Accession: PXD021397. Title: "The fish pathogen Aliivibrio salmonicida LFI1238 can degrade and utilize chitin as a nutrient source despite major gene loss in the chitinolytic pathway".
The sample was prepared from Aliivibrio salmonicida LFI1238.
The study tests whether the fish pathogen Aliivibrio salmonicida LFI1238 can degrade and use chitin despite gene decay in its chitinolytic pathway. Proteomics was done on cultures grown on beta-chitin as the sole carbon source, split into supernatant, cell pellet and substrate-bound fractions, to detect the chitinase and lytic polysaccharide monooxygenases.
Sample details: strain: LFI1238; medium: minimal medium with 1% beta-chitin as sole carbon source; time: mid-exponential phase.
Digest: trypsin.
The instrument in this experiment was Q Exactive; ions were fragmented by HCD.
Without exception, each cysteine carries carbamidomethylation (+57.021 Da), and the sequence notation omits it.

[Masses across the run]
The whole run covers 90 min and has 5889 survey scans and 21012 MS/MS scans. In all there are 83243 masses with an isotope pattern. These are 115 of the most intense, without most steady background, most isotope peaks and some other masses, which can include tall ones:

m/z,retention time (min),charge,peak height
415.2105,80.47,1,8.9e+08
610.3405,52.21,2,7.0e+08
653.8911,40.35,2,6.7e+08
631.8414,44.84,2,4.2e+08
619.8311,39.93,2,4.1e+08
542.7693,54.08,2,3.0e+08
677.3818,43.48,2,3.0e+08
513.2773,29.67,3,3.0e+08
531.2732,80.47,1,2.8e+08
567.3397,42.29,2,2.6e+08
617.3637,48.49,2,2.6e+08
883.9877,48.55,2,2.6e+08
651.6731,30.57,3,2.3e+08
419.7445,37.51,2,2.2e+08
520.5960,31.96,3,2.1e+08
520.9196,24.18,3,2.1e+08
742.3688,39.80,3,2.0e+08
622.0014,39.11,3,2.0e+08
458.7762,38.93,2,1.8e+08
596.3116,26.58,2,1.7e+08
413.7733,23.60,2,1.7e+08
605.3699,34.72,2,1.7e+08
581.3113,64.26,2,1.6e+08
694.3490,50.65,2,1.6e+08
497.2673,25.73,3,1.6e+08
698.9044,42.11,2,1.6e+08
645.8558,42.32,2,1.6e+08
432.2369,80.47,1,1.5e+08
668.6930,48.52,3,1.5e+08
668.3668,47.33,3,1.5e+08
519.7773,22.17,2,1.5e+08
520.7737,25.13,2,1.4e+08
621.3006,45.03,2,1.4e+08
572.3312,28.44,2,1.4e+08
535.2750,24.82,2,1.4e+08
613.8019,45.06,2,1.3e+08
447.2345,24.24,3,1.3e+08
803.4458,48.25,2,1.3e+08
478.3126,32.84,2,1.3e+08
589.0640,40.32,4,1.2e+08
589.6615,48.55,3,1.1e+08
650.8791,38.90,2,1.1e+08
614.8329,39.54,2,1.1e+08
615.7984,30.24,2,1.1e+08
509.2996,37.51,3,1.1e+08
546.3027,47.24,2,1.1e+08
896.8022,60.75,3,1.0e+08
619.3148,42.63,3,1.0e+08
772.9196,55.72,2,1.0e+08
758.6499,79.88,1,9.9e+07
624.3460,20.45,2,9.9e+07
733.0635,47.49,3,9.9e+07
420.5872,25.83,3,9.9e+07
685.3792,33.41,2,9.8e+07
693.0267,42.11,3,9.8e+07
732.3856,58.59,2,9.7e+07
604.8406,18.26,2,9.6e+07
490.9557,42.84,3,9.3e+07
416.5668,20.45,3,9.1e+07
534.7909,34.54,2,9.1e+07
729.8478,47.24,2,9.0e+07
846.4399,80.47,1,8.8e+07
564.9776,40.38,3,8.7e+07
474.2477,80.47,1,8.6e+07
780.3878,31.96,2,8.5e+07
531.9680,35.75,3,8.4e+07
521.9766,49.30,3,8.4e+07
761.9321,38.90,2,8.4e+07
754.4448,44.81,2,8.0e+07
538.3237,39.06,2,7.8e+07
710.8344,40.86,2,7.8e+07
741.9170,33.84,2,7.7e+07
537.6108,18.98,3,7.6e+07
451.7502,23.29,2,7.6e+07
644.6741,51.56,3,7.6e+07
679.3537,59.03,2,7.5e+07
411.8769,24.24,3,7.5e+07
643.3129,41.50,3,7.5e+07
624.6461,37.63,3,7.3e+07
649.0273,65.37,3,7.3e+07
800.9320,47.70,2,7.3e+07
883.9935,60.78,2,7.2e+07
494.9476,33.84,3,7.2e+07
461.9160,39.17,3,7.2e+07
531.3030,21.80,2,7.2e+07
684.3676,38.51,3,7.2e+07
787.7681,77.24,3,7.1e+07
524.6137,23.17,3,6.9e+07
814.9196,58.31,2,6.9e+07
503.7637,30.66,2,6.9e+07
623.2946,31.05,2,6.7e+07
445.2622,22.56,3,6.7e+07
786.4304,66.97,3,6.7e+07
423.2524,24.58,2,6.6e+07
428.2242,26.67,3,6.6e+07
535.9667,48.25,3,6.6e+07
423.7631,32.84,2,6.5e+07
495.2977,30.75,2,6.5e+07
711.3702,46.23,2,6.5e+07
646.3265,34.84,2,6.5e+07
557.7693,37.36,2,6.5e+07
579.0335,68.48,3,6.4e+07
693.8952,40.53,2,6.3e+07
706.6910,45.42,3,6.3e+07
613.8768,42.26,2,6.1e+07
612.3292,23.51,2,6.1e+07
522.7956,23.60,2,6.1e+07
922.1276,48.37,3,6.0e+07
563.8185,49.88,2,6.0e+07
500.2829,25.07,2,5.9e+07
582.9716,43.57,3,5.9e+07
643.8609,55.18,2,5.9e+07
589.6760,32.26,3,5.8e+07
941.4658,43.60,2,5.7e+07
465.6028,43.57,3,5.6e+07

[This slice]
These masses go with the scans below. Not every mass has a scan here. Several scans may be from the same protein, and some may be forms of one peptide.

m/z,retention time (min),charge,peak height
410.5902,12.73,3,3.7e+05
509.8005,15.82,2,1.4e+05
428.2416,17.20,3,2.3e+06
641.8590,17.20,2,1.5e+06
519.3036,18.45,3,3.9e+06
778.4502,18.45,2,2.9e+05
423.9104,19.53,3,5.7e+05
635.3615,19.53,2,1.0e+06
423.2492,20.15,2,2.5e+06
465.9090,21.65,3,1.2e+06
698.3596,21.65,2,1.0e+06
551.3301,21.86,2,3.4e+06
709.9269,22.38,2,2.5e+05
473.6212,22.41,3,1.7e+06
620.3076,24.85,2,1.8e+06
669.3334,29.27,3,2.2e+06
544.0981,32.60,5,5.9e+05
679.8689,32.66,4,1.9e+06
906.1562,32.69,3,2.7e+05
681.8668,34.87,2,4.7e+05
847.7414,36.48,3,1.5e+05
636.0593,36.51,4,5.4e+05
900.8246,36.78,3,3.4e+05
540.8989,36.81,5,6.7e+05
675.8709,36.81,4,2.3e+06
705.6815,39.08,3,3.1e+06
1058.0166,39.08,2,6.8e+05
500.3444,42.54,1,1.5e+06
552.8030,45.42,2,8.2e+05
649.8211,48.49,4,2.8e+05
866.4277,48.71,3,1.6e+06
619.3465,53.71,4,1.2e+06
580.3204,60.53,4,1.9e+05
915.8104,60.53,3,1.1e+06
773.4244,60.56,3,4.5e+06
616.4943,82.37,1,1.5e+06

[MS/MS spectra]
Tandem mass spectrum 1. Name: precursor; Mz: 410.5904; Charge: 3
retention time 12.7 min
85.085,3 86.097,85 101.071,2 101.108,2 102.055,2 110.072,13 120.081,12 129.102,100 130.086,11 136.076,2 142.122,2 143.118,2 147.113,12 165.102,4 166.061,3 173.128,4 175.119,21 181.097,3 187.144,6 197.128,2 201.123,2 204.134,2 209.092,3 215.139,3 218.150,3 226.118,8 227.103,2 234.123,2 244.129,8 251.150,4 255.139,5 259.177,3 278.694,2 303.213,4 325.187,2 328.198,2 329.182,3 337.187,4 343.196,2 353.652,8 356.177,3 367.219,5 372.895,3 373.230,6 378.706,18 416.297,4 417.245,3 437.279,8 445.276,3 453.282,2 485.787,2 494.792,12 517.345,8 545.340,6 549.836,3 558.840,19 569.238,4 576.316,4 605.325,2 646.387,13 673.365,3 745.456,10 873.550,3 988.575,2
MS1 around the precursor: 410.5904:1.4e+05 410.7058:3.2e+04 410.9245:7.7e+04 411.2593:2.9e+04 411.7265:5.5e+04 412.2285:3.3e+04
Ions assigned: {"129.10": "y1-H2O", "86.10": "imm L/I", "558.84": "y10(2+)", "147.11": "y1", "130.09": "y1-NH3", "545.34": "y4", "303.21": "y2", "173.13": "a2", "549.84": "y10-H2O(2+)", "372.90": "y10(3+)", "101.11": "imm K", "201.12": "b2", "102.06": "imm E"}
Peptide call: LSATKALLERK (very low)

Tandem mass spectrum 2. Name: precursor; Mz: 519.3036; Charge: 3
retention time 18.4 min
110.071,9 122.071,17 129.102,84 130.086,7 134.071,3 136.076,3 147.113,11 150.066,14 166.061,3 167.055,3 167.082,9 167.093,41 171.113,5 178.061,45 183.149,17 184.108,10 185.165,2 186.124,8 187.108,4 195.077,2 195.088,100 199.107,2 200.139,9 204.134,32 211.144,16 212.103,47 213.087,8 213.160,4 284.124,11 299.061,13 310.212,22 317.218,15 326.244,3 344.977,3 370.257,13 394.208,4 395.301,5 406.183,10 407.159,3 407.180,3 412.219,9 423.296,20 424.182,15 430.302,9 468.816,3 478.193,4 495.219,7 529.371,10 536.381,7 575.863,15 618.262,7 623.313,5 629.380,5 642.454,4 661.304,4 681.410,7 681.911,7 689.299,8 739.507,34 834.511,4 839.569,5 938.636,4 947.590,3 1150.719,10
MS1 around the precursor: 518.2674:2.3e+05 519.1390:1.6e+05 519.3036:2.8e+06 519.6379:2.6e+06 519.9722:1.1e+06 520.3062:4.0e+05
Ions assigned: {"195.09": "b2", "129.10": "y1-H2O", "212.10": "internal-PN", "167.09": "a2", "739.51": "y7", "204.13": "y2", "310.21": "internal-PIV", "423.30": "internal-PIVL", "183.15": "internal-PI-CO", "211.14": "internal-PI", "317.22": "y3", "424.18": "internal-PNPD", "575.86": "y11(2+)", "370.26": "y7(2+)", "147.11": "y1", "284.12": "internal-PDA", "529.37": "y5", "184.11": "internal-PN-CO", "1150.72": "y11", "406.18": "b4", "110.07": "imm H", "200.14": "internal-AK", "412.22": "internal-PDAK", "430.30": "y4", "689.30": "b7", "186.12": "y2-H2O", "213.09": "internal-PD", "681.91": "y13(2+) M+1", "130.09": "y1-NH3", "681.41": "y13(2+)", "618.26": "b6", "495.22": "internal-PNPDA", "536.38": "internal-PIVLI", "623.31": "internal-PNPDAK", "171.11": "internal-IG", "642.45": "y6", "938.64": "y9", "213.16": "internal-IV", "187.11": "y2-NH3", "661.30": "a7", "326.24": "internal-IVL", "185.17": "internal-IV-CO"}
Peptide call: GHPNPDAKPIVLIGK (very high)
Source protein: Probable cytosol aminopeptidase (pepA, B6EMT2)

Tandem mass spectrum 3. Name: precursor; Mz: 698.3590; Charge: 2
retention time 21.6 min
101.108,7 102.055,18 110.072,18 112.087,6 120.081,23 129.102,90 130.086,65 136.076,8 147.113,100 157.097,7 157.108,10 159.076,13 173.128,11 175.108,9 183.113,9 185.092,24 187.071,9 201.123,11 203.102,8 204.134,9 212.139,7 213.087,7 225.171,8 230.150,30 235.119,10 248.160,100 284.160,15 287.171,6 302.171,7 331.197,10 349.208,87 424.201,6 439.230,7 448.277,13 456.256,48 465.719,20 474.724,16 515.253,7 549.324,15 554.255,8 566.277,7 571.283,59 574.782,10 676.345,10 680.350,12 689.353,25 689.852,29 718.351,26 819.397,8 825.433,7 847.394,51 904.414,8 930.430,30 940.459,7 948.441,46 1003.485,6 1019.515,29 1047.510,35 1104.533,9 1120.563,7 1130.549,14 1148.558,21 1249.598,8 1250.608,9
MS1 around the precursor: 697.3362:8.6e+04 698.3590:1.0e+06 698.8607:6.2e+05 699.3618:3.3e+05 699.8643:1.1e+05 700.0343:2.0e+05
Ions assigned: {"248.16": "y2", "147.11": "y1", "129.10": "y1-H2O", "349.21": "y3", "130.09": "y1-NH3", "571.28": "b5", "847.39": "b7", "456.26": "b4", "948.44": "b8", "1047.51": "b9", "230.15": "y2-H2O", "930.43": "b8-H2O", "1019.52": "a9", "689.85": "parent-NH3(2+)", "718.35": "b6", "689.35": "parent-H2O(2+)", "185.09": "internal-TT-H2O", "120.08": "imm F", "1148.56": "b10", "465.72": "b8-H2O(2+)", "102.06": "imm E", "474.72": "b8(2+)", "284.16": "internal-TVT-H2O", "549.32": "y5", "1130.55": "b10-H2O", "159.08": "internal-AD-CO", "448.28": "y4", "173.13": "internal-TV-CO", "201.12": "internal-TV", "331.20": "y3-H2O", "574.78": "b10(2+)", "1250.61": "b11 M+1", "187.07": "internal-AD", "183.11": "internal-TV-H2O", "175.11": "internal-TT-CO", "819.40": "a7", "203.10": "internal-TT", "554.26": "b5-NH3", "1249.60": "b11", "825.43": "y7", "1120.56": "a10", "940.46": "y8", "515.25": "b9-H2O(2+)", "101.11": "imm K", "439.23": "b4-NH3", "302.17": "internal-TVT", "424.20": "b7(2+)", "112.09": "imm R-NH3"}
Peptide call: RLADDFETVTTK (very high)
Source protein: Probable cytosol aminopeptidase (pepA, B6EMT2)

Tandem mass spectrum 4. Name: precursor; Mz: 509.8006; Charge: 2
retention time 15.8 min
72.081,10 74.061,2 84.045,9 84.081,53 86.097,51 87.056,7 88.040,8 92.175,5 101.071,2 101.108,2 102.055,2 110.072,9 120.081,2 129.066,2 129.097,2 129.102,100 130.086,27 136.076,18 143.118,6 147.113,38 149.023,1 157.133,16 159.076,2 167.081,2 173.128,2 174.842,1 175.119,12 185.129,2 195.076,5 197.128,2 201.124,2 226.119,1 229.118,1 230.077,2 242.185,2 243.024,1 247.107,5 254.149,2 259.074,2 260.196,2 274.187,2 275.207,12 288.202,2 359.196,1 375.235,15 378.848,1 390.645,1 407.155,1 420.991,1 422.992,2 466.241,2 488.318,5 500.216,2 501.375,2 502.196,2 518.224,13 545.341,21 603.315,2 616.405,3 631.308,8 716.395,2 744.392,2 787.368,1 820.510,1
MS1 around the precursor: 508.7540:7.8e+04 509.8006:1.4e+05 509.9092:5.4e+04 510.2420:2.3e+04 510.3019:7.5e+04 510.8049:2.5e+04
Ions assigned: {"129.10": "y1-H2O", "84.08": "imm K-NH3", "86.10": "imm L/I", "147.11": "y1", "130.09": "y1-NH3", "136.08": "imm Y", "518.22": "b4", "275.21": "y2", "84.05": "a1", "631.31": "b5", "88.04": "imm D", "247.11": "a2", "616.41": "y5", "501.38": "y4", "101.11": "imm K", "101.07": "imm Q", "744.39": "b6", "603.32": "a5", "716.40": "a6", "500.22": "b4-H2O"}
Peptide call: [Gln->pyro-Glu]-QYKDIIKK (very high)
Source protein: Probable cytosol aminopeptidase (pepA, B6EMT2)

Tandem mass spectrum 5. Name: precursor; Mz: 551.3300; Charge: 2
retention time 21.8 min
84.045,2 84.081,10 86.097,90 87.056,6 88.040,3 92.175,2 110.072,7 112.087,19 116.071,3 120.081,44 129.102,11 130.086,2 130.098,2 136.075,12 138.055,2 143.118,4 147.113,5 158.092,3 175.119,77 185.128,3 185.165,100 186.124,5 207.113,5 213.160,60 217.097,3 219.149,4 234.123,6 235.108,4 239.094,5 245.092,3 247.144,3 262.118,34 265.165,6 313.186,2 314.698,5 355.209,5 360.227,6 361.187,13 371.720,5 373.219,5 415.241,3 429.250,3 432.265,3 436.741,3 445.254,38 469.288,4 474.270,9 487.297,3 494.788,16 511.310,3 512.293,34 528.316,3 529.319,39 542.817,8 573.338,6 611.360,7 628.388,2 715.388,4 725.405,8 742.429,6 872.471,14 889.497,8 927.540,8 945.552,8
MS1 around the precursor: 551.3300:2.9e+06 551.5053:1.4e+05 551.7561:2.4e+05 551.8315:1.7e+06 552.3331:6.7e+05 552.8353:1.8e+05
Ions assigned: {"185.17": "a2", "86.10": "imm L/I", "175.12": "y1", "213.16": "b2", "120.08": "imm F", "529.32": "y4", "445.25": "y7(2+)", "512.29": "y4-NH3", "262.12": "internal-FN", "112.09": "imm R-NH3", "494.79": "y8(2+)", "872.47": "y7-NH3", "361.19": "internal-VFN", "474.27": "b4", "725.41": "y6-NH3", "927.54": "b8", "889.50": "y7", "542.82": "parent-NH3(2+)", "611.36": "y5-NH3", "265.17": "y4(2+)", "573.34": "b5", "360.23": "b3", "87.06": "imm N", "742.43": "y6", "234.12": "internal-FN-CO", "314.70": "y5(2+)", "355.21": "internal-PTR", "371.72": "y6(2+)", "219.15": "internal-VF-CO", "247.14": "internal-VF", "158.09": "y1-NH3", "436.74": "y7-NH3(2+)", "432.27": "y3", "511.31": "y4-H2O", "415.24": "y3-NH3", "628.39": "y5"}
Peptide call: LVFNVPTRR (very high)
Source protein: Probable cytosol aminopeptidase (pepA, B6EMT2)

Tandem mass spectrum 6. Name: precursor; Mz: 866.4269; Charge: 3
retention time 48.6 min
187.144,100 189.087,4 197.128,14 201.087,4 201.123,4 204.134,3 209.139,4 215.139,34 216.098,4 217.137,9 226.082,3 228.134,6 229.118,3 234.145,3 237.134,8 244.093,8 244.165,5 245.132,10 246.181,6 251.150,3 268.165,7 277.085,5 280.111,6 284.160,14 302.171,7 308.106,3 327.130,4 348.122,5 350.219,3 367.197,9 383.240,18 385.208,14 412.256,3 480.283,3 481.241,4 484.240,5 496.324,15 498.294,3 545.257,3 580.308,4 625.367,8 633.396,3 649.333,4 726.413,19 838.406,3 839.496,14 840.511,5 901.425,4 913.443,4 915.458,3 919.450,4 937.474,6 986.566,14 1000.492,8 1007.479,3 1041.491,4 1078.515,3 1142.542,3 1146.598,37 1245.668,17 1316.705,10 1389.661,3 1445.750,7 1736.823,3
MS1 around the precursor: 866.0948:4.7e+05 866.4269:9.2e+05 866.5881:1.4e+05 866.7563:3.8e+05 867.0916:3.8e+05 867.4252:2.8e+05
Ions assigned: {"187.14": "a2", "1146.60": "y9", "215.14": "b2", "726.41": "y6", "383.24": "y3", "1245.67": "y10", "496.32": "y4", "986.57": "y8", "197.13": "b2-H2O", "284.16": "b3-H2O", "385.21": "b4-H2O", "839.50": "y7", "1316.71": "y11", "625.37": "y5", "244.09": "internal-NE", "237.13": "internal-HV", "302.17": "b3", "1445.75": "y12", "246.18": "y2", "228.13": "internal-LN", "280.11": "internal-CF-CO", "277.09": "internal-M[Oxidation]E", "348.12": "internal-M[Oxidation]EA", "209.14": "internal-HV-CO", "201.12": "internal-IS", "201.09": "internal-EA", "481.24": "internal-TELH", "216.10": "internal-NE-CO", "919.45": "y16(2+)", "189.09": "internal-ST", "308.11": "internal-CF", "1736.82": "y15", "498.29": "b5-H2O", "350.22": "internal-LHV", "226.08": "internal-NE-H2O", "251.15": "internal-LH"}
Peptide call: TISTLNETGSM[Oxidation]EAVCFLTELHVK at M+1 (high); or TISTLN[Deamidated]ETGSM[Oxidation]EAVCFLTELHVK (very low)
Deamidation and a 13C precursor both add about 1 Da.
Source protein: Probable cytosol aminopeptidase (pepA, B6EMT2)

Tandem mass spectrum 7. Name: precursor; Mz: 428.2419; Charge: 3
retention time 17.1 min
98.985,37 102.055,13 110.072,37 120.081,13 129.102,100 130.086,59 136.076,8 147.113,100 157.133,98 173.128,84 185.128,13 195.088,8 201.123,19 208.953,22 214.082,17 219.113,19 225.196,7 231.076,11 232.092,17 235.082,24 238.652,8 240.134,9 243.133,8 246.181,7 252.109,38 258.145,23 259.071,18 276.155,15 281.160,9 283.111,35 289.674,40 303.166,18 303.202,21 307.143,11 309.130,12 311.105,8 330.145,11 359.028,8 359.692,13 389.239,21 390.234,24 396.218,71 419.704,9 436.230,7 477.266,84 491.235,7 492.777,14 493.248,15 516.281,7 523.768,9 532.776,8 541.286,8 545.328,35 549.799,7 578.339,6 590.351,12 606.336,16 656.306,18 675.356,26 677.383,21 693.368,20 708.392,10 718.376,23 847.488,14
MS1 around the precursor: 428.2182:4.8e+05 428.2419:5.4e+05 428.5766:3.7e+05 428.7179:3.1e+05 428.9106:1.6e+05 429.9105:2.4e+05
Ions assigned: {"129.10": "y1-H2O", "147.11": "y1", "157.13": "a2", "173.13": "internal-LS-CO", "477.27": "y5", "130.09": "y1-NH3", "252.11": "internal-NH", "110.07": "imm H", "675.36": "b7-H2O", "390.23": "y4", "258.15": "internal-GLS", "303.20": "y3", "677.38": "y7", "693.37": "b7", "201.12": "internal-LS", "214.08": "internal-SSG-H2O", "232.09": "internal-SSG", "606.34": "b6", "493.25": "b5", "492.78": "y10(2+)", "847.49": "y9", "185.13": "b2", "590.35": "y6", "309.13": "internal-NHG", "240.13": "internal-GLS-H2O", "281.16": "b3-H2O", "541.29": "y11-NH3(2+)", "195.09": "internal-HG", "246.18": "y2", "436.23": "b4", "549.80": "y11(2+)", "578.34": "a6"}
Peptide call: AINHGLSISSGVK (very high)
Source protein: Probable cytosol aminopeptidase (pepA, B6EMT2)

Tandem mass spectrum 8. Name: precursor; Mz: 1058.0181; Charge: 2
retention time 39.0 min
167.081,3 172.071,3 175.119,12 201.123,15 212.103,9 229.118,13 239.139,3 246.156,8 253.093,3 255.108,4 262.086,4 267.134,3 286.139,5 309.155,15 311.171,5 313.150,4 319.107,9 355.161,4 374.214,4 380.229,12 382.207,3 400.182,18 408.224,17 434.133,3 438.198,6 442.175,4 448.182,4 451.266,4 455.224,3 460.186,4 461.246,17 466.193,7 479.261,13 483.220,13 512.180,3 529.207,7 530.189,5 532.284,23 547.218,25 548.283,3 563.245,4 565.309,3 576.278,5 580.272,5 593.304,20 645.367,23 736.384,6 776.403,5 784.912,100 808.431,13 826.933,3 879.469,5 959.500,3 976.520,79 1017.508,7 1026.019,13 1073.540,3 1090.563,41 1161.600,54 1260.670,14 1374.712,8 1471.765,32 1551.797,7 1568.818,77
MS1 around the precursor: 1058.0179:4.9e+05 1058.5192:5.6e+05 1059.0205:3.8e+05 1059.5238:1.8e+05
Ions assigned: {"784.91": "y15(2+)", "976.52": "y9", "1568.82": "y15", "1161.60": "y11", "1090.56": "y10", "1471.77": "y14", "547.22": "b5", "532.28": "y5", "645.37": "y6", "593.30": "internal-PPNVAN", "400.18": "b4", "408.22": "internal-PPNV", "461.25": "y4", "309.16": "internal-PPN", "201.12": "a2", "1260.67": "y12", "483.22": "b5-CH4SO", "808.43": "y7", "479.26": "internal-PPNVA", "229.12": "b2", "1026.02": "parent-CH4SO(2+)", "175.12": "y1", "319.11": "internal-GNM[Oxidation]", "212.10": "internal-PN", "246.16": "y2", "1374.71": "y13", "529.21": "b5-H2O", "1551.80": "y15-NH3", "736.38": "y14(2+)", "530.19": "b5-NH3", "311.17": "internal-PNV", "776.40": "y15-NH3(2+)", "580.27": "b6-CH4SO", "286.14": "b3", "879.47": "y8", "262.09": "internal-NM[Oxidation]", "374.21": "y3", "172.07": "internal-GN", "959.50": "y9-NH3", "1073.54": "y10-NH3", "382.21": "internal-PNVA"}
Peptide call: DLGNM[Oxidation]PPNVANPAYLASQAR (very high)
Source protein: Probable cytosol aminopeptidase (pepA, B6EMT2)

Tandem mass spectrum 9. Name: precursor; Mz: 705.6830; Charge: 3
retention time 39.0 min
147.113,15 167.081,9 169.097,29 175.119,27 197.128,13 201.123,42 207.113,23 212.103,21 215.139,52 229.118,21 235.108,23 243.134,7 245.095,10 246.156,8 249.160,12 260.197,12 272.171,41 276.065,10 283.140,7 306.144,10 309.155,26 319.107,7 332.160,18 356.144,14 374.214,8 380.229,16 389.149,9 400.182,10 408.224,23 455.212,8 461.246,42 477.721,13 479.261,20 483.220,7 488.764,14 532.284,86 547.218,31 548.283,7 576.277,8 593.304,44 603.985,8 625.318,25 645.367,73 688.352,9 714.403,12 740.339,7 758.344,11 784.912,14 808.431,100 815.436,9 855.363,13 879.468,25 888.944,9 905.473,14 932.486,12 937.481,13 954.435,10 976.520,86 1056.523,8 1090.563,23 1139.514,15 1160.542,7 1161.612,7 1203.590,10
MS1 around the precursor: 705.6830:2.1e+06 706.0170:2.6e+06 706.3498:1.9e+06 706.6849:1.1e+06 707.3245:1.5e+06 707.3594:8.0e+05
Same neutral mass as scan 8, in a different charge state and at about the same time. Shared peaks include that scan's y4, y5, y6, y7, y8, y9, y10 and y15(2+).
Ions assigned: {"808.43": "y7", "976.52": "y9", "532.28": "y5", "645.37": "y6", "593.30": "internal-PPNVAN", "201.12": "a2", "461.25": "y4", "547.22": "b5", "169.10": "internal-PA", "175.12": "y1", "309.16": "internal-PPN", "879.47": "y8", "1090.56": "y10", "235.11": "internal-AY", "207.11": "internal-AY-CO", "408.22": "internal-PPNV", "212.10": "internal-PN", "229.12": "b2", "479.26": "internal-PPNVA", "332.16": "internal-PAY", "1139.51": "b11", "488.76": "y9(2+)", "784.91": "y15(2+)", "855.36": "b8", "245.10": "internal-M[Oxidation]P", "954.44": "b9", "400.18": "b4", "246.16": "y2", "374.21": "y3", "283.14": "internal-ANP", "483.22": "b5-CH4SO", "319.11": "internal-GNM[Oxidation]"}
Peptide call: DLGNM[Oxidation]PPNVANPAYLASQAR (very high)
Source protein: Probable cytosol aminopeptidase (pepA, B6EMT2)

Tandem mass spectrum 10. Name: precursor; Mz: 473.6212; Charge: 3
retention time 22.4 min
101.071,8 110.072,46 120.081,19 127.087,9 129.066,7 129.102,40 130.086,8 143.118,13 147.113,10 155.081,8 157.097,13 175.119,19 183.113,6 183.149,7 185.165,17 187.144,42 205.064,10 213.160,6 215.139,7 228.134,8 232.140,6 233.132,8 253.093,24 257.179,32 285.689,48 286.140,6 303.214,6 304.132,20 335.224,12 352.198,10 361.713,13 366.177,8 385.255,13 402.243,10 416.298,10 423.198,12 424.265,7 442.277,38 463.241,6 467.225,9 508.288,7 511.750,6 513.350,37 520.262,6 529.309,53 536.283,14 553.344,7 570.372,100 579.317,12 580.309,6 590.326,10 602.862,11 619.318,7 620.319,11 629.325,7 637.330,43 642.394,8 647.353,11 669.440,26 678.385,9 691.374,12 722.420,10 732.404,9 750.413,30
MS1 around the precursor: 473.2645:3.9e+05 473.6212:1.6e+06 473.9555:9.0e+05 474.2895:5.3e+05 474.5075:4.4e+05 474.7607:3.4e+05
Ions assigned: {"570.37": "y5", "285.69": "y5(2+)", "110.07": "imm H", "637.33": "b6", "187.14": "a2", "129.10": "y1-H2O", "513.35": "y4", "257.18": "y4(2+)", "750.41": "b7", "669.44": "y6", "253.09": "internal-HD", "185.17": "internal-LV-CO", "157.10": "internal-VG", "335.22": "y6(2+)", "423.20": "internal-HDLG", "602.86": "y11(2+)", "416.30": "y3", "147.11": "y1", "352.20": "b3", "722.42": "a7", "402.24": "y11(3+)", "732.40": "b7-H2O", "127.09": "internal-GP-CO", "467.23": "b4", "366.18": "internal-LHD", "130.09": "y1-NH3", "155.08": "internal-GP", "619.32": "b6-H2O", "553.34": "y5-NH3", "215.14": "b2", "424.27": "internal-GPIR", "303.21": "y2", "286.14": "internal-DLG", "580.31": "b5", "213.16": "internal-LV"}
Peptide call: TLHDLGLVGPIRK (very high)
Source protein: Peptidase E (pepE, B6ESN9)

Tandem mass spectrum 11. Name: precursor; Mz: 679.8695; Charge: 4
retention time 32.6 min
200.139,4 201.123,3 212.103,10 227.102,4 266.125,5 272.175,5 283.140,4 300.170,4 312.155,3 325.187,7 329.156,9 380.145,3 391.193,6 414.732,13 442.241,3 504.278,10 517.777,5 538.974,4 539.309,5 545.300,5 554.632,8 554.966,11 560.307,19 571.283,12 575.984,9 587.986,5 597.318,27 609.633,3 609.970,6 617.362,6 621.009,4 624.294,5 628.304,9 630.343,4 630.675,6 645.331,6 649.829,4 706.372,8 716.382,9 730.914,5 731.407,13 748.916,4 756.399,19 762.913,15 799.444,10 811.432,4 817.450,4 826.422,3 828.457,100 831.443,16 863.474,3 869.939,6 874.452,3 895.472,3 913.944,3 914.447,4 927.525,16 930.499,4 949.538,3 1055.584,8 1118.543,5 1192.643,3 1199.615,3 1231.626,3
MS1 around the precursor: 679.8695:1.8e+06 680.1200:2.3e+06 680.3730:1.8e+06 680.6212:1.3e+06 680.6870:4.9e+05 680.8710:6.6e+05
Ions assigned: {"828.46": "y7", "597.32": "b16(3+)", "756.40": "b7", "927.53": "y8", "831.44": "b15(2+)", "762.91": "b14(2+)", "414.73": "y7(2+)", "731.41": "y6", "571.28": "b5", "554.97": "b15(3+) M+1", "212.10": "internal-PN", "504.28": "y4", "329.16": "b3", "628.30": "b6", "554.63": "b15(3+)", "1055.58": "y9", "706.37": "b13(2+)", "325.19": "internal-QVP", "630.68": "b17(3+) M+1", "617.36": "y5", "391.19": "y3", "266.13": "internal-HQ", "630.34": "b17(3+)", "811.43": "y7-NH3", "649.83": "b12(2+)", "283.14": "internal-PGQ", "442.24": "b4", "895.47": "b16(2+)", "201.12": "internal-LS", "1192.64": "y10"}
Peptide call: RGDLEGKPGQM[Oxidation]LLLHQVPNILSER (very high)
Source protein: Probable cytosol aminopeptidase (pepA, B6EMT2)

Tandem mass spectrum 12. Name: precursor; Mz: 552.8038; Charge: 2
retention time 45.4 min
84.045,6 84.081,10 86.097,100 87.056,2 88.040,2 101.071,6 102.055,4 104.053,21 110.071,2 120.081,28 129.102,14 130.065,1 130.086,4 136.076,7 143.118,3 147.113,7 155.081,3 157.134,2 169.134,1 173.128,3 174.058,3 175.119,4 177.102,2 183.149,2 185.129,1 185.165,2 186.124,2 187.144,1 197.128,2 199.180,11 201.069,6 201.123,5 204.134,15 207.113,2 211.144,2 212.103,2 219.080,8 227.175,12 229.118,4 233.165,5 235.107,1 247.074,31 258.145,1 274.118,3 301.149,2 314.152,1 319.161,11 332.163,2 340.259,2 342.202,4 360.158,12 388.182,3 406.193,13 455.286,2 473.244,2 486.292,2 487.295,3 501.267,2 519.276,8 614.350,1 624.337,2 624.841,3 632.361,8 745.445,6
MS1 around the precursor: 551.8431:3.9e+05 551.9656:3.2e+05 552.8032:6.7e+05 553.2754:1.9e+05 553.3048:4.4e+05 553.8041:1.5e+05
Ions assigned: {"86.10": "imm L/I", "247.07": "b2", "104.05": "imm M", "204.13": "y2", "129.10": "y1-H2O", "406.19": "y4", "360.16": "b3", "227.18": "internal-IL", "199.18": "internal-IL-CO", "319.16": "y3", "84.08": "imm K-NH3", "632.36": "y6", "519.28": "y5", "219.08": "a2", "147.11": "y1", "745.45": "y7", "201.12": "internal-LS", "342.20": "internal-DIL", "130.09": "y1-NH3", "229.12": "internal-DI", "388.18": "y4-H2O", "173.13": "internal-LS-CO", "340.26": "internal-ILL", "186.12": "y2-H2O", "332.16": "a3", "473.24": "b4", "301.15": "y3-H2O", "501.27": "y5-H2O", "455.29": "internal-DILL", "88.04": "imm D", "614.35": "y6-H2O"}
Peptide call: MDILLLSN[Deamidated]GK (very high)
Source protein: Peptidase E (pepE, B6ESN9)

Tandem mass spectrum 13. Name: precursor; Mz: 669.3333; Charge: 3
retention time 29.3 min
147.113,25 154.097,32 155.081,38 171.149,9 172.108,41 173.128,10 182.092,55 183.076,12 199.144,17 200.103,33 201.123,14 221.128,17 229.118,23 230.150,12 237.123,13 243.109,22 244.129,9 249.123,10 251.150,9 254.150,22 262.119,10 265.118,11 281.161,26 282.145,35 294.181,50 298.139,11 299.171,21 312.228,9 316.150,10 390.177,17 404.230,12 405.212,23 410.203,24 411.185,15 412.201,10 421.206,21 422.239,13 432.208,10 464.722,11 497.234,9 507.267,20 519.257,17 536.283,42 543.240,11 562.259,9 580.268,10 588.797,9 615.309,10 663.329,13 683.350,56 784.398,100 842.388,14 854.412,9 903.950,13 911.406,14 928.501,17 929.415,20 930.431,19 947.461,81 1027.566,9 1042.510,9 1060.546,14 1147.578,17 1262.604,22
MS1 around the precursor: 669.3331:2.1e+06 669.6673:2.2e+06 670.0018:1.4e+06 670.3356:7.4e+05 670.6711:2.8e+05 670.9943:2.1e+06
Ions assigned: {"784.40": "y6", "947.46": "y7", "683.35": "y5", "182.09": "b2-H2O", "294.18": "y2", "536.28": "y4", "172.11": "a2", "282.15": "b3-NH3", "200.10": "b2", "281.16": "b3-H2O", "147.11": "y1", "410.20": "b4-H2O", "229.12": "internal-VE", "405.21": "y3-NH3", "243.11": "internal-NQ", "1262.60": "y10", "299.17": "b3", "421.21": "b8-H2O(2+)", "929.42": "b9-NH3", "390.18": "internal-FNQ", "1147.58": "y9", "519.26": "y4-NH3", "221.13": "internal-TF-CO", "411.19": "b4-NH3", "201.12": "internal-SL", "842.39": "b8-NH3", "1060.55": "y8", "422.24": "y3", "663.33": "parent-H2O(3+)", "903.95": "y15(2+)", "237.12": "internal-YT-CO", "183.08": "b2-NH3", "404.23": "y3-H2O", "230.15": "internal-TK", "298.14": "internal-VES-H2O", "265.12": "internal-YT", "464.72": "b9-H2O(2+)", "249.12": "internal-TF", "316.15": "internal-VES", "432.21": "internal-STKD", "173.13": "internal-SL-CO", "262.12": "internal-FN", "854.41": "y14(2+)", "497.23": "b5-H2O", "244.13": "internal-KD", "1042.51": "b10-NH3"}
Peptide call: QAVESTKDSLYTFNQFK (very high)
Source protein: Probable cytosol aminopeptidase (pepA, B6EMT2)

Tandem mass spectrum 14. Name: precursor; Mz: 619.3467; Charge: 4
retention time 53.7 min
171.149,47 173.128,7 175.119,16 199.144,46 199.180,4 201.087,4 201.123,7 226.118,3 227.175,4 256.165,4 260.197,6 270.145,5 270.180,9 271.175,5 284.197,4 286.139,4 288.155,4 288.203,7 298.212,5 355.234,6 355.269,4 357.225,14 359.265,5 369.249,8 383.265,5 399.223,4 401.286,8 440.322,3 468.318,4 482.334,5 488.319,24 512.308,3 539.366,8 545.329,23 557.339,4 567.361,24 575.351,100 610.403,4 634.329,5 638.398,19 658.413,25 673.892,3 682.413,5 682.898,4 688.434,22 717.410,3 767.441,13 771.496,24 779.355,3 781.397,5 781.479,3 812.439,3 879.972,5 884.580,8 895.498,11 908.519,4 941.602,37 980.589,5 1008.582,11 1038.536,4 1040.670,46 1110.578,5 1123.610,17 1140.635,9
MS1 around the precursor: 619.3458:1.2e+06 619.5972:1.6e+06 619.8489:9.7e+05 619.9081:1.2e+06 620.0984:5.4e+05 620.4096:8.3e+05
Ions assigned: {"575.35": "y5", "488.32": "y4", "567.36": "b5", "688.43": "y6", "638.40": "b6", "1123.61": "b10", "175.12": "y1", "357.23": "b3", "767.44": "b7", "895.50": "b8", "1008.58": "b9", "539.37": "a5", "401.29": "y3", "173.13": "internal-LS-CO", "201.12": "internal-LS", "288.20": "y2", "270.15": "internal-ISS-H2O", "980.59": "a9", "1110.58": "y10", "271.18": "y2-NH3", "199.18": "internal-LL-CO", "201.09": "internal-AE", "227.18": "internal-LL", "682.90": "b12(2+)", "557.34": "y5-H2O", "610.40": "a6", "288.16": "internal-ISS", "908.52": "y8", "673.89": "b12-H2O(2+)", "812.44": "b15(2+)", "717.41": "b13-H2O(2+)"}
Peptide call: RLSPIAEQLDKISDGYISSLLR (very high)
Source protein: Probable cytosol aminopeptidase (pepA, B6EMT2)
Probably co-isolated: VVVGLLLGEVIK, charge 2, m/z 619.91; its peaks: b2 199.14, y2 260.20, b3 298.21, b4 355.23, y3 359.27, b5 468.32, y5 545.33, y6 658.41, y7 771.50, y8 884.58, y9 941.60, y10 1040.67

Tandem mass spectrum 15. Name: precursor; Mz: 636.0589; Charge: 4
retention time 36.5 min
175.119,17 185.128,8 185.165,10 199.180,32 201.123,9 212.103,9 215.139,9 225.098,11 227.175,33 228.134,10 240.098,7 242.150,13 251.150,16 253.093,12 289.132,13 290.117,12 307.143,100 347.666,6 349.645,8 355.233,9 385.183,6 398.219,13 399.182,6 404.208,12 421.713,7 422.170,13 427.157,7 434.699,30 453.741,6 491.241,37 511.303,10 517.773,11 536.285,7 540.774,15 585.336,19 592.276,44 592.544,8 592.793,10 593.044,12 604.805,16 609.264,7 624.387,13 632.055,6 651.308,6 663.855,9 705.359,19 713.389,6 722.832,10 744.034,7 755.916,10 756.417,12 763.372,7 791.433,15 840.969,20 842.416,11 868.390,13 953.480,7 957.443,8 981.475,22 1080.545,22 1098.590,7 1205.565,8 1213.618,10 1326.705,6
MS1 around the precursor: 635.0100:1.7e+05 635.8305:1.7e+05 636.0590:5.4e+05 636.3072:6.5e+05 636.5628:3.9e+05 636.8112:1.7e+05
Ions assigned: {"307.14": "y2", "592.28": "y5", "491.24": "b9(2+)", "434.70": "b8(2+)", "1080.55": "b10", "981.48": "b9", "705.36": "y6", "604.81": "b11(2+)", "251.15": "internal-HL", "540.77": "b10(2+)", "868.39": "b8", "289.13": "y2-H2O", "422.17": "y3", "253.09": "internal-HD", "593.04": "y20(4+) M+2", "290.12": "y2-NH3", "842.42": "y7", "225.10": "internal-SH", "722.83": "y12-NH3(2+)", "592.79": "y20(4+) M+1", "228.13": "internal-VQ", "957.44": "y8", "592.54": "y20(4+)", "1205.57": "y10", "185.13": "internal-AL", "349.65": "b6(2+)", "427.16": "b4", "744.03": "y19(3+)", "421.71": "y7(2+)", "953.48": "a9", "399.18": "b7(2+)"}
Peptide call: SSHDDRVALVQQTFDHLGLDCK (very high)
Source protein: Peptidase E (pepE, B6ESN9)
Probably co-isolated: ILVAAIIDQEKQPALER, charge 3, m/z 636.37; its peaks: y1 175.12, b2 227.18, y5 585.34, y6 713.39, y9 1098.59, y10 1213.62, y11 1326.71

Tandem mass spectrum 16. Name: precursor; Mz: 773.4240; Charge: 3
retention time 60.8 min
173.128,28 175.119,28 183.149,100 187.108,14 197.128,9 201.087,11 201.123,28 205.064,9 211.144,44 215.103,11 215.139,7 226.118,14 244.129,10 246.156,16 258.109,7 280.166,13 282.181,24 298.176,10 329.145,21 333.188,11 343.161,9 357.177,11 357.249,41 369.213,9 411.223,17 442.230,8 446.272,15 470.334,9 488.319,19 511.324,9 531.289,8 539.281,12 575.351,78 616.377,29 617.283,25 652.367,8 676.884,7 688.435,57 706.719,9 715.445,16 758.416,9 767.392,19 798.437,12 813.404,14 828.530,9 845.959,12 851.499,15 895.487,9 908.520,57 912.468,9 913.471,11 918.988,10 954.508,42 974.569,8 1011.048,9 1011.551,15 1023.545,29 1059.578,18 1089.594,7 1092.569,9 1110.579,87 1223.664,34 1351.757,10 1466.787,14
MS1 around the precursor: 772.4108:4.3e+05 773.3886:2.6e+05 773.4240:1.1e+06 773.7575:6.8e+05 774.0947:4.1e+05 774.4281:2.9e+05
Against scan 14, the neutral mass is about 156.11 Da lighter. Shared peaks include scan 14's y1, y4, y5, y6, y8 and y10. Moved by the same mass: that scan's b3 to 201.12 (b2 here).
Ions assigned: {"183.15": "internal-PI-CO", "1110.58": "y10", "575.35": "y5", "908.52": "y8", "688.44": "y6", "211.14": "internal-PI", "954.51": "y17(2+)", "1223.66": "y11", "1023.55": "y9", "175.12": "y1", "173.13": "a2", "201.12": "b2", "282.18": "internal-PIA", "329.15": "internal-AEQ", "488.32": "y4", "1059.58": "y19(2+)", "411.22": "internal-PIAE", "851.50": "y7", "1011.55": "y18(2+) M+1", "1466.79": "y13", "280.17": "b3-H2O", "539.28": "internal-PIAEQ", "845.96": "y15-NH3(2+)", "357.18": "internal-QLD", "201.09": "internal-AE", "918.99": "y16(2+)", "1351.76": "y12", "244.13": "internal-DK", "298.18": "b3", "1011.05": "y18(2+)", "706.72": "y19(3+)", "369.21": "internal-SPIA", "1092.57": "y10-H2O", "442.23": "internal-IAEQ", "652.37": "internal-PIAEQL", "258.11": "internal-EQ"}
Peptide call: LSPIAEQLDKISDGYISSLLR (very high)
Source protein: Probable cytosol aminopeptidase (pepA, B6EMT2)
Probably co-isolated: HGFAGFPVVTETNELVGIITGR, charge 3, m/z 772.08; its peaks: y3 333.19, y4 446.27, y6 616.38, b6 617.28, y7 715.45, b8 813.40, y8 828.53, b9 912.47

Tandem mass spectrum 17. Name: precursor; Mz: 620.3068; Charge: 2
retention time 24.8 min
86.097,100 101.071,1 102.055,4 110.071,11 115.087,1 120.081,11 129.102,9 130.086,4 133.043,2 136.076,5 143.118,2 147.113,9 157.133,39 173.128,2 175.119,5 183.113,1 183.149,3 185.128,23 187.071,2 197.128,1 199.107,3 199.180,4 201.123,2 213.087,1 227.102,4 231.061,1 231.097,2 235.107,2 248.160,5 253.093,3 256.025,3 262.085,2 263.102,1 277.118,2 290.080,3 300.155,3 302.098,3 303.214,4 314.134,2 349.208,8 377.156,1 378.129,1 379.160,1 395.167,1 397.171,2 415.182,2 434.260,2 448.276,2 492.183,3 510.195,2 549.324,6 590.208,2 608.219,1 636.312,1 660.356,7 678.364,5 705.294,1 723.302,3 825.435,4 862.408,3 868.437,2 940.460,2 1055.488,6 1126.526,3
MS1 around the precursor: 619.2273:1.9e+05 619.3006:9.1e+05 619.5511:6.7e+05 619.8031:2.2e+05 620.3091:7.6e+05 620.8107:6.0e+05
Compared with scan 3, this peptide measures about 156.10 Da lighter. Recurring here: that scan's y1, y2, y3, y4, y5, y7 and y8. Moved by the same mass: that scan's b4 to 300.16 (b3 here), b5 to 415.18 (b4 here).
Ions assigned: {"86.10": "imm L/I", "157.13": "a2", "185.13": "b2", "120.08": "imm F", "129.10": "y1-H2O", "147.11": "y1", "349.21": "y3", "660.36": "y6-H2O", "1055.49": "y9", "549.32": "y5", "248.16": "y2", "678.36": "y6", "130.09": "y1-NH3", "102.06": "imm E", "825.44": "y7", "300.16": "b3", "302.10": "internal-ADD", "1126.53": "y10", "187.07": "internal-AD", "415.18": "b4", "277.12": "internal-FE", "448.28": "y4", "940.46": "y8", "235.11": "internal-DF-CO", "201.12": "internal-TV", "397.17": "b4-H2O", "173.13": "internal-TV-CO", "231.10": "internal-ET", "213.09": "internal-ET-H2O", "231.06": "internal-DD", "263.10": "internal-DF", "183.11": "internal-TV-H2O", "378.13": "internal-DDF"}
Peptide call: LADDFETVTTK (very high)
Source protein: Probable cytosol aminopeptidase (pepA, B6EMT2)
Probably co-isolated: EQHDVGGIAIDNHGCPLPESTVK, charge 4, m/z 619.05; its peaks: b3 395.17, y4 434.26, b4 510.20, b7 723.30

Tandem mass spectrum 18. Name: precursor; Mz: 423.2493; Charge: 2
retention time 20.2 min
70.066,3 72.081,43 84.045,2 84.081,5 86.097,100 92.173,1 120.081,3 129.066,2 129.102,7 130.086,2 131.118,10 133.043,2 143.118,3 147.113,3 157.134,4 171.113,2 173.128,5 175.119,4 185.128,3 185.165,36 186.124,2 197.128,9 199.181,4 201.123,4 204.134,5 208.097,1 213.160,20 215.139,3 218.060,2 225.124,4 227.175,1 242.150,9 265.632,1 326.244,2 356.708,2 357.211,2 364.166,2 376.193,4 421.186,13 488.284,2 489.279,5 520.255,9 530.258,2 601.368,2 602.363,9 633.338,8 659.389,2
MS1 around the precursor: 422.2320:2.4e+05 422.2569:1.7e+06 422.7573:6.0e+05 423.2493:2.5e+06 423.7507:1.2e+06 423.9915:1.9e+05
Ions assigned: {"86.10": "imm L/I", "72.08": "imm V", "185.17": "a2", "213.16": "b2", "421.19": "y4", "520.26": "y5", "633.34": "y6", "129.10": "y1-H2O", "204.13": "y2", "84.08": "imm K-NH3", "199.18": "internal-LL-CO", "147.11": "y1", "364.17": "y3", "326.24": "b3", "130.09": "y1-NH3", "133.04": "imm C(cam)", "218.06": "internal-GC", "186.12": "y2-H2O", "227.18": "internal-LL"}
Peptide call: VLLVGCGK (very high)
Source protein: Probable cytosol aminopeptidase (pepA, B6EMT2)

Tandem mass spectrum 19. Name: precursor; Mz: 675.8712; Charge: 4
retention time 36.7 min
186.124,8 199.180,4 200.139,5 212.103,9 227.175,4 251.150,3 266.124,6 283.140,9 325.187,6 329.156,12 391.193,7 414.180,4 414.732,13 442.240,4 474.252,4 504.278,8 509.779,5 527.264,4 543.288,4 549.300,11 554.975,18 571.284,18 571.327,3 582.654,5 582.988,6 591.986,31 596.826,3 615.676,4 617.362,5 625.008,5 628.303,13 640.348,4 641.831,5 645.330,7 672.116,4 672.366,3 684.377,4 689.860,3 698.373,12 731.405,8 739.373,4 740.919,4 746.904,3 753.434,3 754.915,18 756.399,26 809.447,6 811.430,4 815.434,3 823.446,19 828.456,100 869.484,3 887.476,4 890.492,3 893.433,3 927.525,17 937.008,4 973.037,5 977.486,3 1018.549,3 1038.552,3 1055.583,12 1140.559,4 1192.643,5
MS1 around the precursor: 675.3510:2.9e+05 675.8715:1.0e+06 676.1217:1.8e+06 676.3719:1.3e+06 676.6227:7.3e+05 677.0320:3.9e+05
Against scan 11, the neutral mass is about 15.99 Da lighter. Shared peaks include that scan's y4, y5, y6, y7, y7(2+), y8, y9 and y10. Moved by the same mass, divided by the ion's charge: that scan's b12(2+) to 641.83, b13(2+) to 698.37, b14(2+) to 754.92, b15(2+) to 823.45, b15(3+) to 549.30.
Ions assigned: {"828.46": "y7", "591.99": "b16(3+)", "756.40": "b7", "823.45": "b15(2+)", "571.28": "b5", "754.92": "b14(2+)", "927.53": "y8", "414.73": "y7(2+)", "628.30": "b6", "698.37": "b13(2+)", "329.16": "b3", "1055.58": "y9", "549.30": "b15(3+)", "212.10": "internal-PN", "283.14": "internal-PGQ", "504.28": "y4", "186.12": "internal-GK", "731.41": "y6", "391.19": "y3", "325.19": "internal-QVP", "266.12": "internal-HQ", "625.01": "b17(3+)", "1192.64": "y10", "973.04": "y17(2+)", "617.36": "y5", "641.83": "b12(2+)", "442.24": "b4", "199.18": "internal-LL-CO", "887.48": "b16(2+)", "811.43": "y7-NH3", "937.01": "b17(2+)", "640.35": "internal-PGQMLL", "543.29": "a5", "227.18": "internal-LL", "527.26": "internal-PGQML", "739.37": "b7-NH3", "414.18": "internal-PGQM", "596.83": "y10(2+)", "251.15": "internal-LH", "689.86": "b13-NH3(2+)"}
Peptide call: RGDLEGKPGQMLLLHQVPNILSER (very high)
Source protein: Probable cytosol aminopeptidase (pepA, B6EMT2)

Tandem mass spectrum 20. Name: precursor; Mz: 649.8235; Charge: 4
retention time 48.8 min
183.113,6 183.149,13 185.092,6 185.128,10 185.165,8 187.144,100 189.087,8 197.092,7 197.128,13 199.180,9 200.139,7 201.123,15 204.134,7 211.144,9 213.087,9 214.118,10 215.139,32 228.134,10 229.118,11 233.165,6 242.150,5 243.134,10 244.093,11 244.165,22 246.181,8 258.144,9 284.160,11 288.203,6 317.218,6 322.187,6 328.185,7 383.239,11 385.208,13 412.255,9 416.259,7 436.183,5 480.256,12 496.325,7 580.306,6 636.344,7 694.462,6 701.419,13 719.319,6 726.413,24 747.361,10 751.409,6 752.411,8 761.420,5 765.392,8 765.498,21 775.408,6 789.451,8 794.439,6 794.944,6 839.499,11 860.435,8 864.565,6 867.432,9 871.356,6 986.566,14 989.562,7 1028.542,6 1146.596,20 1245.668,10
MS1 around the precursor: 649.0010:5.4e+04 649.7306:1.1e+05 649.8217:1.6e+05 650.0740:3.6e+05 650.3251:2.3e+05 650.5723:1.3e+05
Ions assigned: {"187.14": "a2", "215.14": "b2", "726.41": "y6", "1146.60": "y9", "201.12": "internal-IS", "986.57": "y8", "385.21": "b4-H2O", "197.13": "b2-H2O", "839.50": "y7", "383.24": "y3", "284.16": "b3-H2O", "244.09": "internal-NE", "243.13": "internal-EL", "1245.67": "y10", "228.13": "internal-LN", "860.44": "b8", "189.09": "internal-ST", "246.18": "y2", "496.33": "y4", "200.14": "internal-LN-CO", "183.11": "internal-IS-H2O"}
Peptide call: TISTLNETGSM[Oxidation]EAVCFLTELHVK (high)
Source protein: Probable cytosol aminopeptidase (pepA, B6EMT2)

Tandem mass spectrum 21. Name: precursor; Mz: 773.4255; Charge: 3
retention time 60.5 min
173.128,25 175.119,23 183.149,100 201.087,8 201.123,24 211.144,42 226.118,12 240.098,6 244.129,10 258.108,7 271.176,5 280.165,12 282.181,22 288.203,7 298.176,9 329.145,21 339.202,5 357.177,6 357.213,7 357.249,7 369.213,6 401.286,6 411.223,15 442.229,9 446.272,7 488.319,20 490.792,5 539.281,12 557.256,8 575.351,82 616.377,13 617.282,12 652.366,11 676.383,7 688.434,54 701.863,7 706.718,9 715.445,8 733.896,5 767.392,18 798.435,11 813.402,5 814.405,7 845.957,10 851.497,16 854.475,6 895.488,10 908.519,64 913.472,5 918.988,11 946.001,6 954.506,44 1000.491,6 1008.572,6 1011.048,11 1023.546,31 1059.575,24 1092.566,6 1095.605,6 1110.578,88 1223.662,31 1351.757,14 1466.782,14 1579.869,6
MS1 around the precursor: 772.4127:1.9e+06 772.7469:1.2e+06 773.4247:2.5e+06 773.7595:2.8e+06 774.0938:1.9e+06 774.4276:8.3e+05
Same precursor as scan 16 and at about the same time. The peaks in common include scan 16's y11, y12, y13, y16(2+), y17(2+), y18(2+), y19(2+) and y19(3+).
Ions assigned: {"183.15": "internal-PI-CO", "1110.58": "y10", "575.35": "y5", "908.52": "y8", "688.43": "y6", "954.51": "y17(2+)", "211.14": "internal-PI", "1023.55": "y9", "1223.66": "y11", "173.13": "a2", "1059.58": "y19(2+)", "201.12": "b2", "175.12": "y1", "282.18": "internal-PIA", "329.15": "internal-AEQ", "488.32": "y4", "851.50": "y7", "411.22": "internal-PIAE", "1466.78": "y13", "1351.76": "y12", "280.17": "b3-H2O", "539.28": "internal-PIAEQ", "1011.05": "y18(2+)", "918.99": "y16(2+)", "652.37": "internal-PIAEQL", "244.13": "internal-DK", "845.96": "y15-NH3(2+)", "298.18": "b3", "706.72": "y19(3+)", "442.23": "internal-IAEQ", "201.09": "internal-AE", "288.20": "y2", "258.11": "internal-EQ", "357.21": "internal-LDK", "676.38": "y12(2+)", "1095.61": "b10", "946.00": "y17-NH3(2+)", "357.18": "internal-QLD", "240.10": "internal-EQ-H2O", "1579.87": "y14", "1092.57": "y10-H2O", "854.48": "y15(2+)", "401.29": "y3", "369.21": "internal-SPIA", "271.18": "y2-NH3", "733.90": "y13(2+)"}
Peptide call: LSPIAEQLDKISDGYISSLLR (very high)
Source protein: Probable cytosol aminopeptidase (pepA, B6EMT2)
Probably co-isolated: HGFAGFPVVTETNELVGIITGR, charge 3, m/z 772.08; its peaks: y4 446.27, y6 616.38, b6 617.28, y7 715.45, b8 813.40

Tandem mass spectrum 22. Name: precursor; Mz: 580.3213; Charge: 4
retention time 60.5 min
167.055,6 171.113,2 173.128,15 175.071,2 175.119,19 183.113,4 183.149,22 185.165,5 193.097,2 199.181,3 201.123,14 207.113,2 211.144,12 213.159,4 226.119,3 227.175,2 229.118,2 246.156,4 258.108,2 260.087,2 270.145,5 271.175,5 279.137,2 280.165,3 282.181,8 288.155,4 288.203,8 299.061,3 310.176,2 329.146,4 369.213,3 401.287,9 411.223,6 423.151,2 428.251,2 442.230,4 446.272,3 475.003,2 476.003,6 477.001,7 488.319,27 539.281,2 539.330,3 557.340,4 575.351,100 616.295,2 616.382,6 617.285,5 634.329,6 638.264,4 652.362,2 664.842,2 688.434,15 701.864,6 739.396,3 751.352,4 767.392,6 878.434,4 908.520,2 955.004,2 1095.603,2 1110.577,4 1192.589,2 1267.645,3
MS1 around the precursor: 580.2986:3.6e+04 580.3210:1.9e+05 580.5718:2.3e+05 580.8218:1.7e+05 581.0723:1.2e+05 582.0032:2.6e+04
The same neutral mass as scan 21, in a different charge state and at about the same time. Recurring here: that scan's y1, y2, y3, y4, y5, y6, y8 and y10.
Ions assigned: {"575.35": "y5", "488.32": "y4", "183.15": "internal-PI-CO", "175.12": "y1", "688.43": "y6", "173.13": "a2", "201.12": "b2", "211.14": "internal-PI", "401.29": "y3", "288.20": "y2", "282.18": "internal-PIA", "411.22": "internal-PIAE", "271.18": "y2-NH3", "270.15": "internal-ISS-H2O", "1110.58": "y10", "329.15": "internal-AEQ", "442.23": "internal-IAEQ", "288.16": "internal-ISS", "183.11": "b2-H2O", "557.34": "y5-H2O", "199.18": "internal-LL-CO", "280.17": "b3-H2O", "369.21": "internal-SPIA", "739.40": "b7", "539.28": "internal-PIAEQ", "229.12": "internal-LD", "908.52": "y8", "175.07": "internal-SS", "652.36": "internal-PIAEQL", "260.09": "internal-SDG", "1095.60": "b10", "423.15": "internal-SDGY", "258.11": "internal-EQ", "227.18": "internal-LL"}
Peptide call: LSPIAEQLDKISDGYISSLLR (very high)
Source protein: Probable cytosol aminopeptidase (pepA, B6EMT2)

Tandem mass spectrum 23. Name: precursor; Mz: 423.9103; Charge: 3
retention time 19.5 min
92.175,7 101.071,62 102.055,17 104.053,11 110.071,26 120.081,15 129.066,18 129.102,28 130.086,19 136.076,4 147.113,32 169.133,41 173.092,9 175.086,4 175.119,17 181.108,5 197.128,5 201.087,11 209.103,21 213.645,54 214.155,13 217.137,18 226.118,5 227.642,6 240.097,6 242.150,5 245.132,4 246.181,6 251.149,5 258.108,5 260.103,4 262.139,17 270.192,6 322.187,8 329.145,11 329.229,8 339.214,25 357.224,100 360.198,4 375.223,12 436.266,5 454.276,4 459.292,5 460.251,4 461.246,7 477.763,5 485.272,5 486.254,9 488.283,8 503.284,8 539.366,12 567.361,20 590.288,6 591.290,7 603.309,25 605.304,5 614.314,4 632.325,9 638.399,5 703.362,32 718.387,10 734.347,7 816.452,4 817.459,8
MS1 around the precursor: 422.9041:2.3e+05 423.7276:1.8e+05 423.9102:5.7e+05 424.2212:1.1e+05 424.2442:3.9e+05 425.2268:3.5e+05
Relative to scan 14, this peptide measures about 1204.65 Da lighter. The peaks in common include that scan's b3, b5 and b6.
Ions assigned: {"357.22": "b3", "101.07": "imm Q", "703.36": "y6", "147.11": "y1", "129.10": "y1-H2O", "339.21": "b3-H2O", "567.36": "b5", "130.09": "y1-NH3", "102.06": "imm E", "262.14": "y2", "375.22": "y3", "539.37": "a5", "329.15": "internal-AEQ", "486.25": "y4-NH3", "632.33": "y5", "503.28": "y4", "329.23": "a3", "270.19": "b2", "227.64": "b4(2+)", "436.27": "b4-H2O", "638.40": "b6", "485.27": "y4-H2O", "614.31": "y5-H2O", "454.28": "b4", "816.45": "y7"}
Peptide call: RLSPIAEQLDK (very high)
Source protein: Probable cytosol aminopeptidase (pepA, B6EMT2)

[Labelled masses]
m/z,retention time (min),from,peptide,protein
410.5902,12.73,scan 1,LSATKALLERK (only a guess),-
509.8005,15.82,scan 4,[Gln->pyro-Glu]-QYKDIIKK,pepA
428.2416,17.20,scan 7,AINHGLSISSGVK,pepA
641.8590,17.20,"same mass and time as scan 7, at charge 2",AINHGLSISSGVK,pepA
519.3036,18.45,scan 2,GHPNPDAKPIVLIGK,pepA
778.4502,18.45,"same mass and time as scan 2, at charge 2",GHPNPDAKPIVLIGK,pepA
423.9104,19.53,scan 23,RLSPIAEQLDK,pepA
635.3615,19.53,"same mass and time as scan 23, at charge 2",RLSPIAEQLDK,pepA
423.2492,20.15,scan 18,VLLVGCGK,pepA
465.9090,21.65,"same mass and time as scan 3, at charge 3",RLADDFETVTTK,pepA
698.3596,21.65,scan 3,RLADDFETVTTK,pepA
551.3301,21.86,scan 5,LVFNVPTRR,pepA
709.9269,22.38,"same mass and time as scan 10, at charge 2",TLHDLGLVGPIRK,pepE
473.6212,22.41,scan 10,TLHDLGLVGPIRK,pepE
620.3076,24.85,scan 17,LADDFETVTTK,pepA
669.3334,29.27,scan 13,QAVESTKDSLYTFNQFK,pepA
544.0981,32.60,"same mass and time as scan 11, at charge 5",RGDLEGKPGQM[Oxidation]LLLHQVPNILSER,pepA
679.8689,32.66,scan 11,RGDLEGKPGQM[Oxidation]LLLHQVPNILSER,pepA
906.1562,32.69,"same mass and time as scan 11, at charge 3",RGDLEGKPGQM[Oxidation]LLLHQVPNILSER,pepA
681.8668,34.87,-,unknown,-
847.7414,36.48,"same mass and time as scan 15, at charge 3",SSHDDRVALVQQTFDHLGLDCK,pepE
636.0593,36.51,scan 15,SSHDDRVALVQQTFDHLGLDCK,pepE
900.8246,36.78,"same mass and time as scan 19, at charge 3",RGDLEGKPGQMLLLHQVPNILSER,pepA
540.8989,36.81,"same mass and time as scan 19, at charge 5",RGDLEGKPGQMLLLHQVPNILSER,pepA
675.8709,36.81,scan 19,RGDLEGKPGQMLLLHQVPNILSER,pepA
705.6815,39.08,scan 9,DLGNM[Oxidation]PPNVANPAYLASQAR,pepA
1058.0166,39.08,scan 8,DLGNM[Oxidation]PPNVANPAYLASQAR,pepA
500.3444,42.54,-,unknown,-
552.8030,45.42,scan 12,MDILLLSN[Deamidated]GK,pepE
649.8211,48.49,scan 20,TISTLNETGSM[Oxidation]EAVCFLTELHVK,pepA
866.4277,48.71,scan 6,TISTLNETGSM[Oxidation]EAVCFLTELHVK at M+1,pepA
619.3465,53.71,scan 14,RLSPIAEQLDKISDGYISSLLR,pepA
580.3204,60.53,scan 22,LSPIAEQLDKISDGYISSLLR,pepA
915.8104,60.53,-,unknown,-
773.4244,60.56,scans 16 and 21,LSPIAEQLDKISDGYISSLLR,pepA
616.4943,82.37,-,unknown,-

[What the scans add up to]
- Scans 2, 3, 4, 5, 6, 7, 8, 9, 11, 13, 14, 16, 17, 18, 19, 20, 21, 22 and 23: 14 peptides of Probable cytosol aminopeptidase (pepA, B6EMT2). These scans cover residues 27-80, 88-118, 128-144, 157-165, 173-185, 189-220 and 255-269 of its 502 residues.
- Scans 10, 12 and 15: 3 peptides of Peptidase E (pepE, B6ESN9). These scans cover residues 1-10, 47-68 and 101-113 of its 245 residues.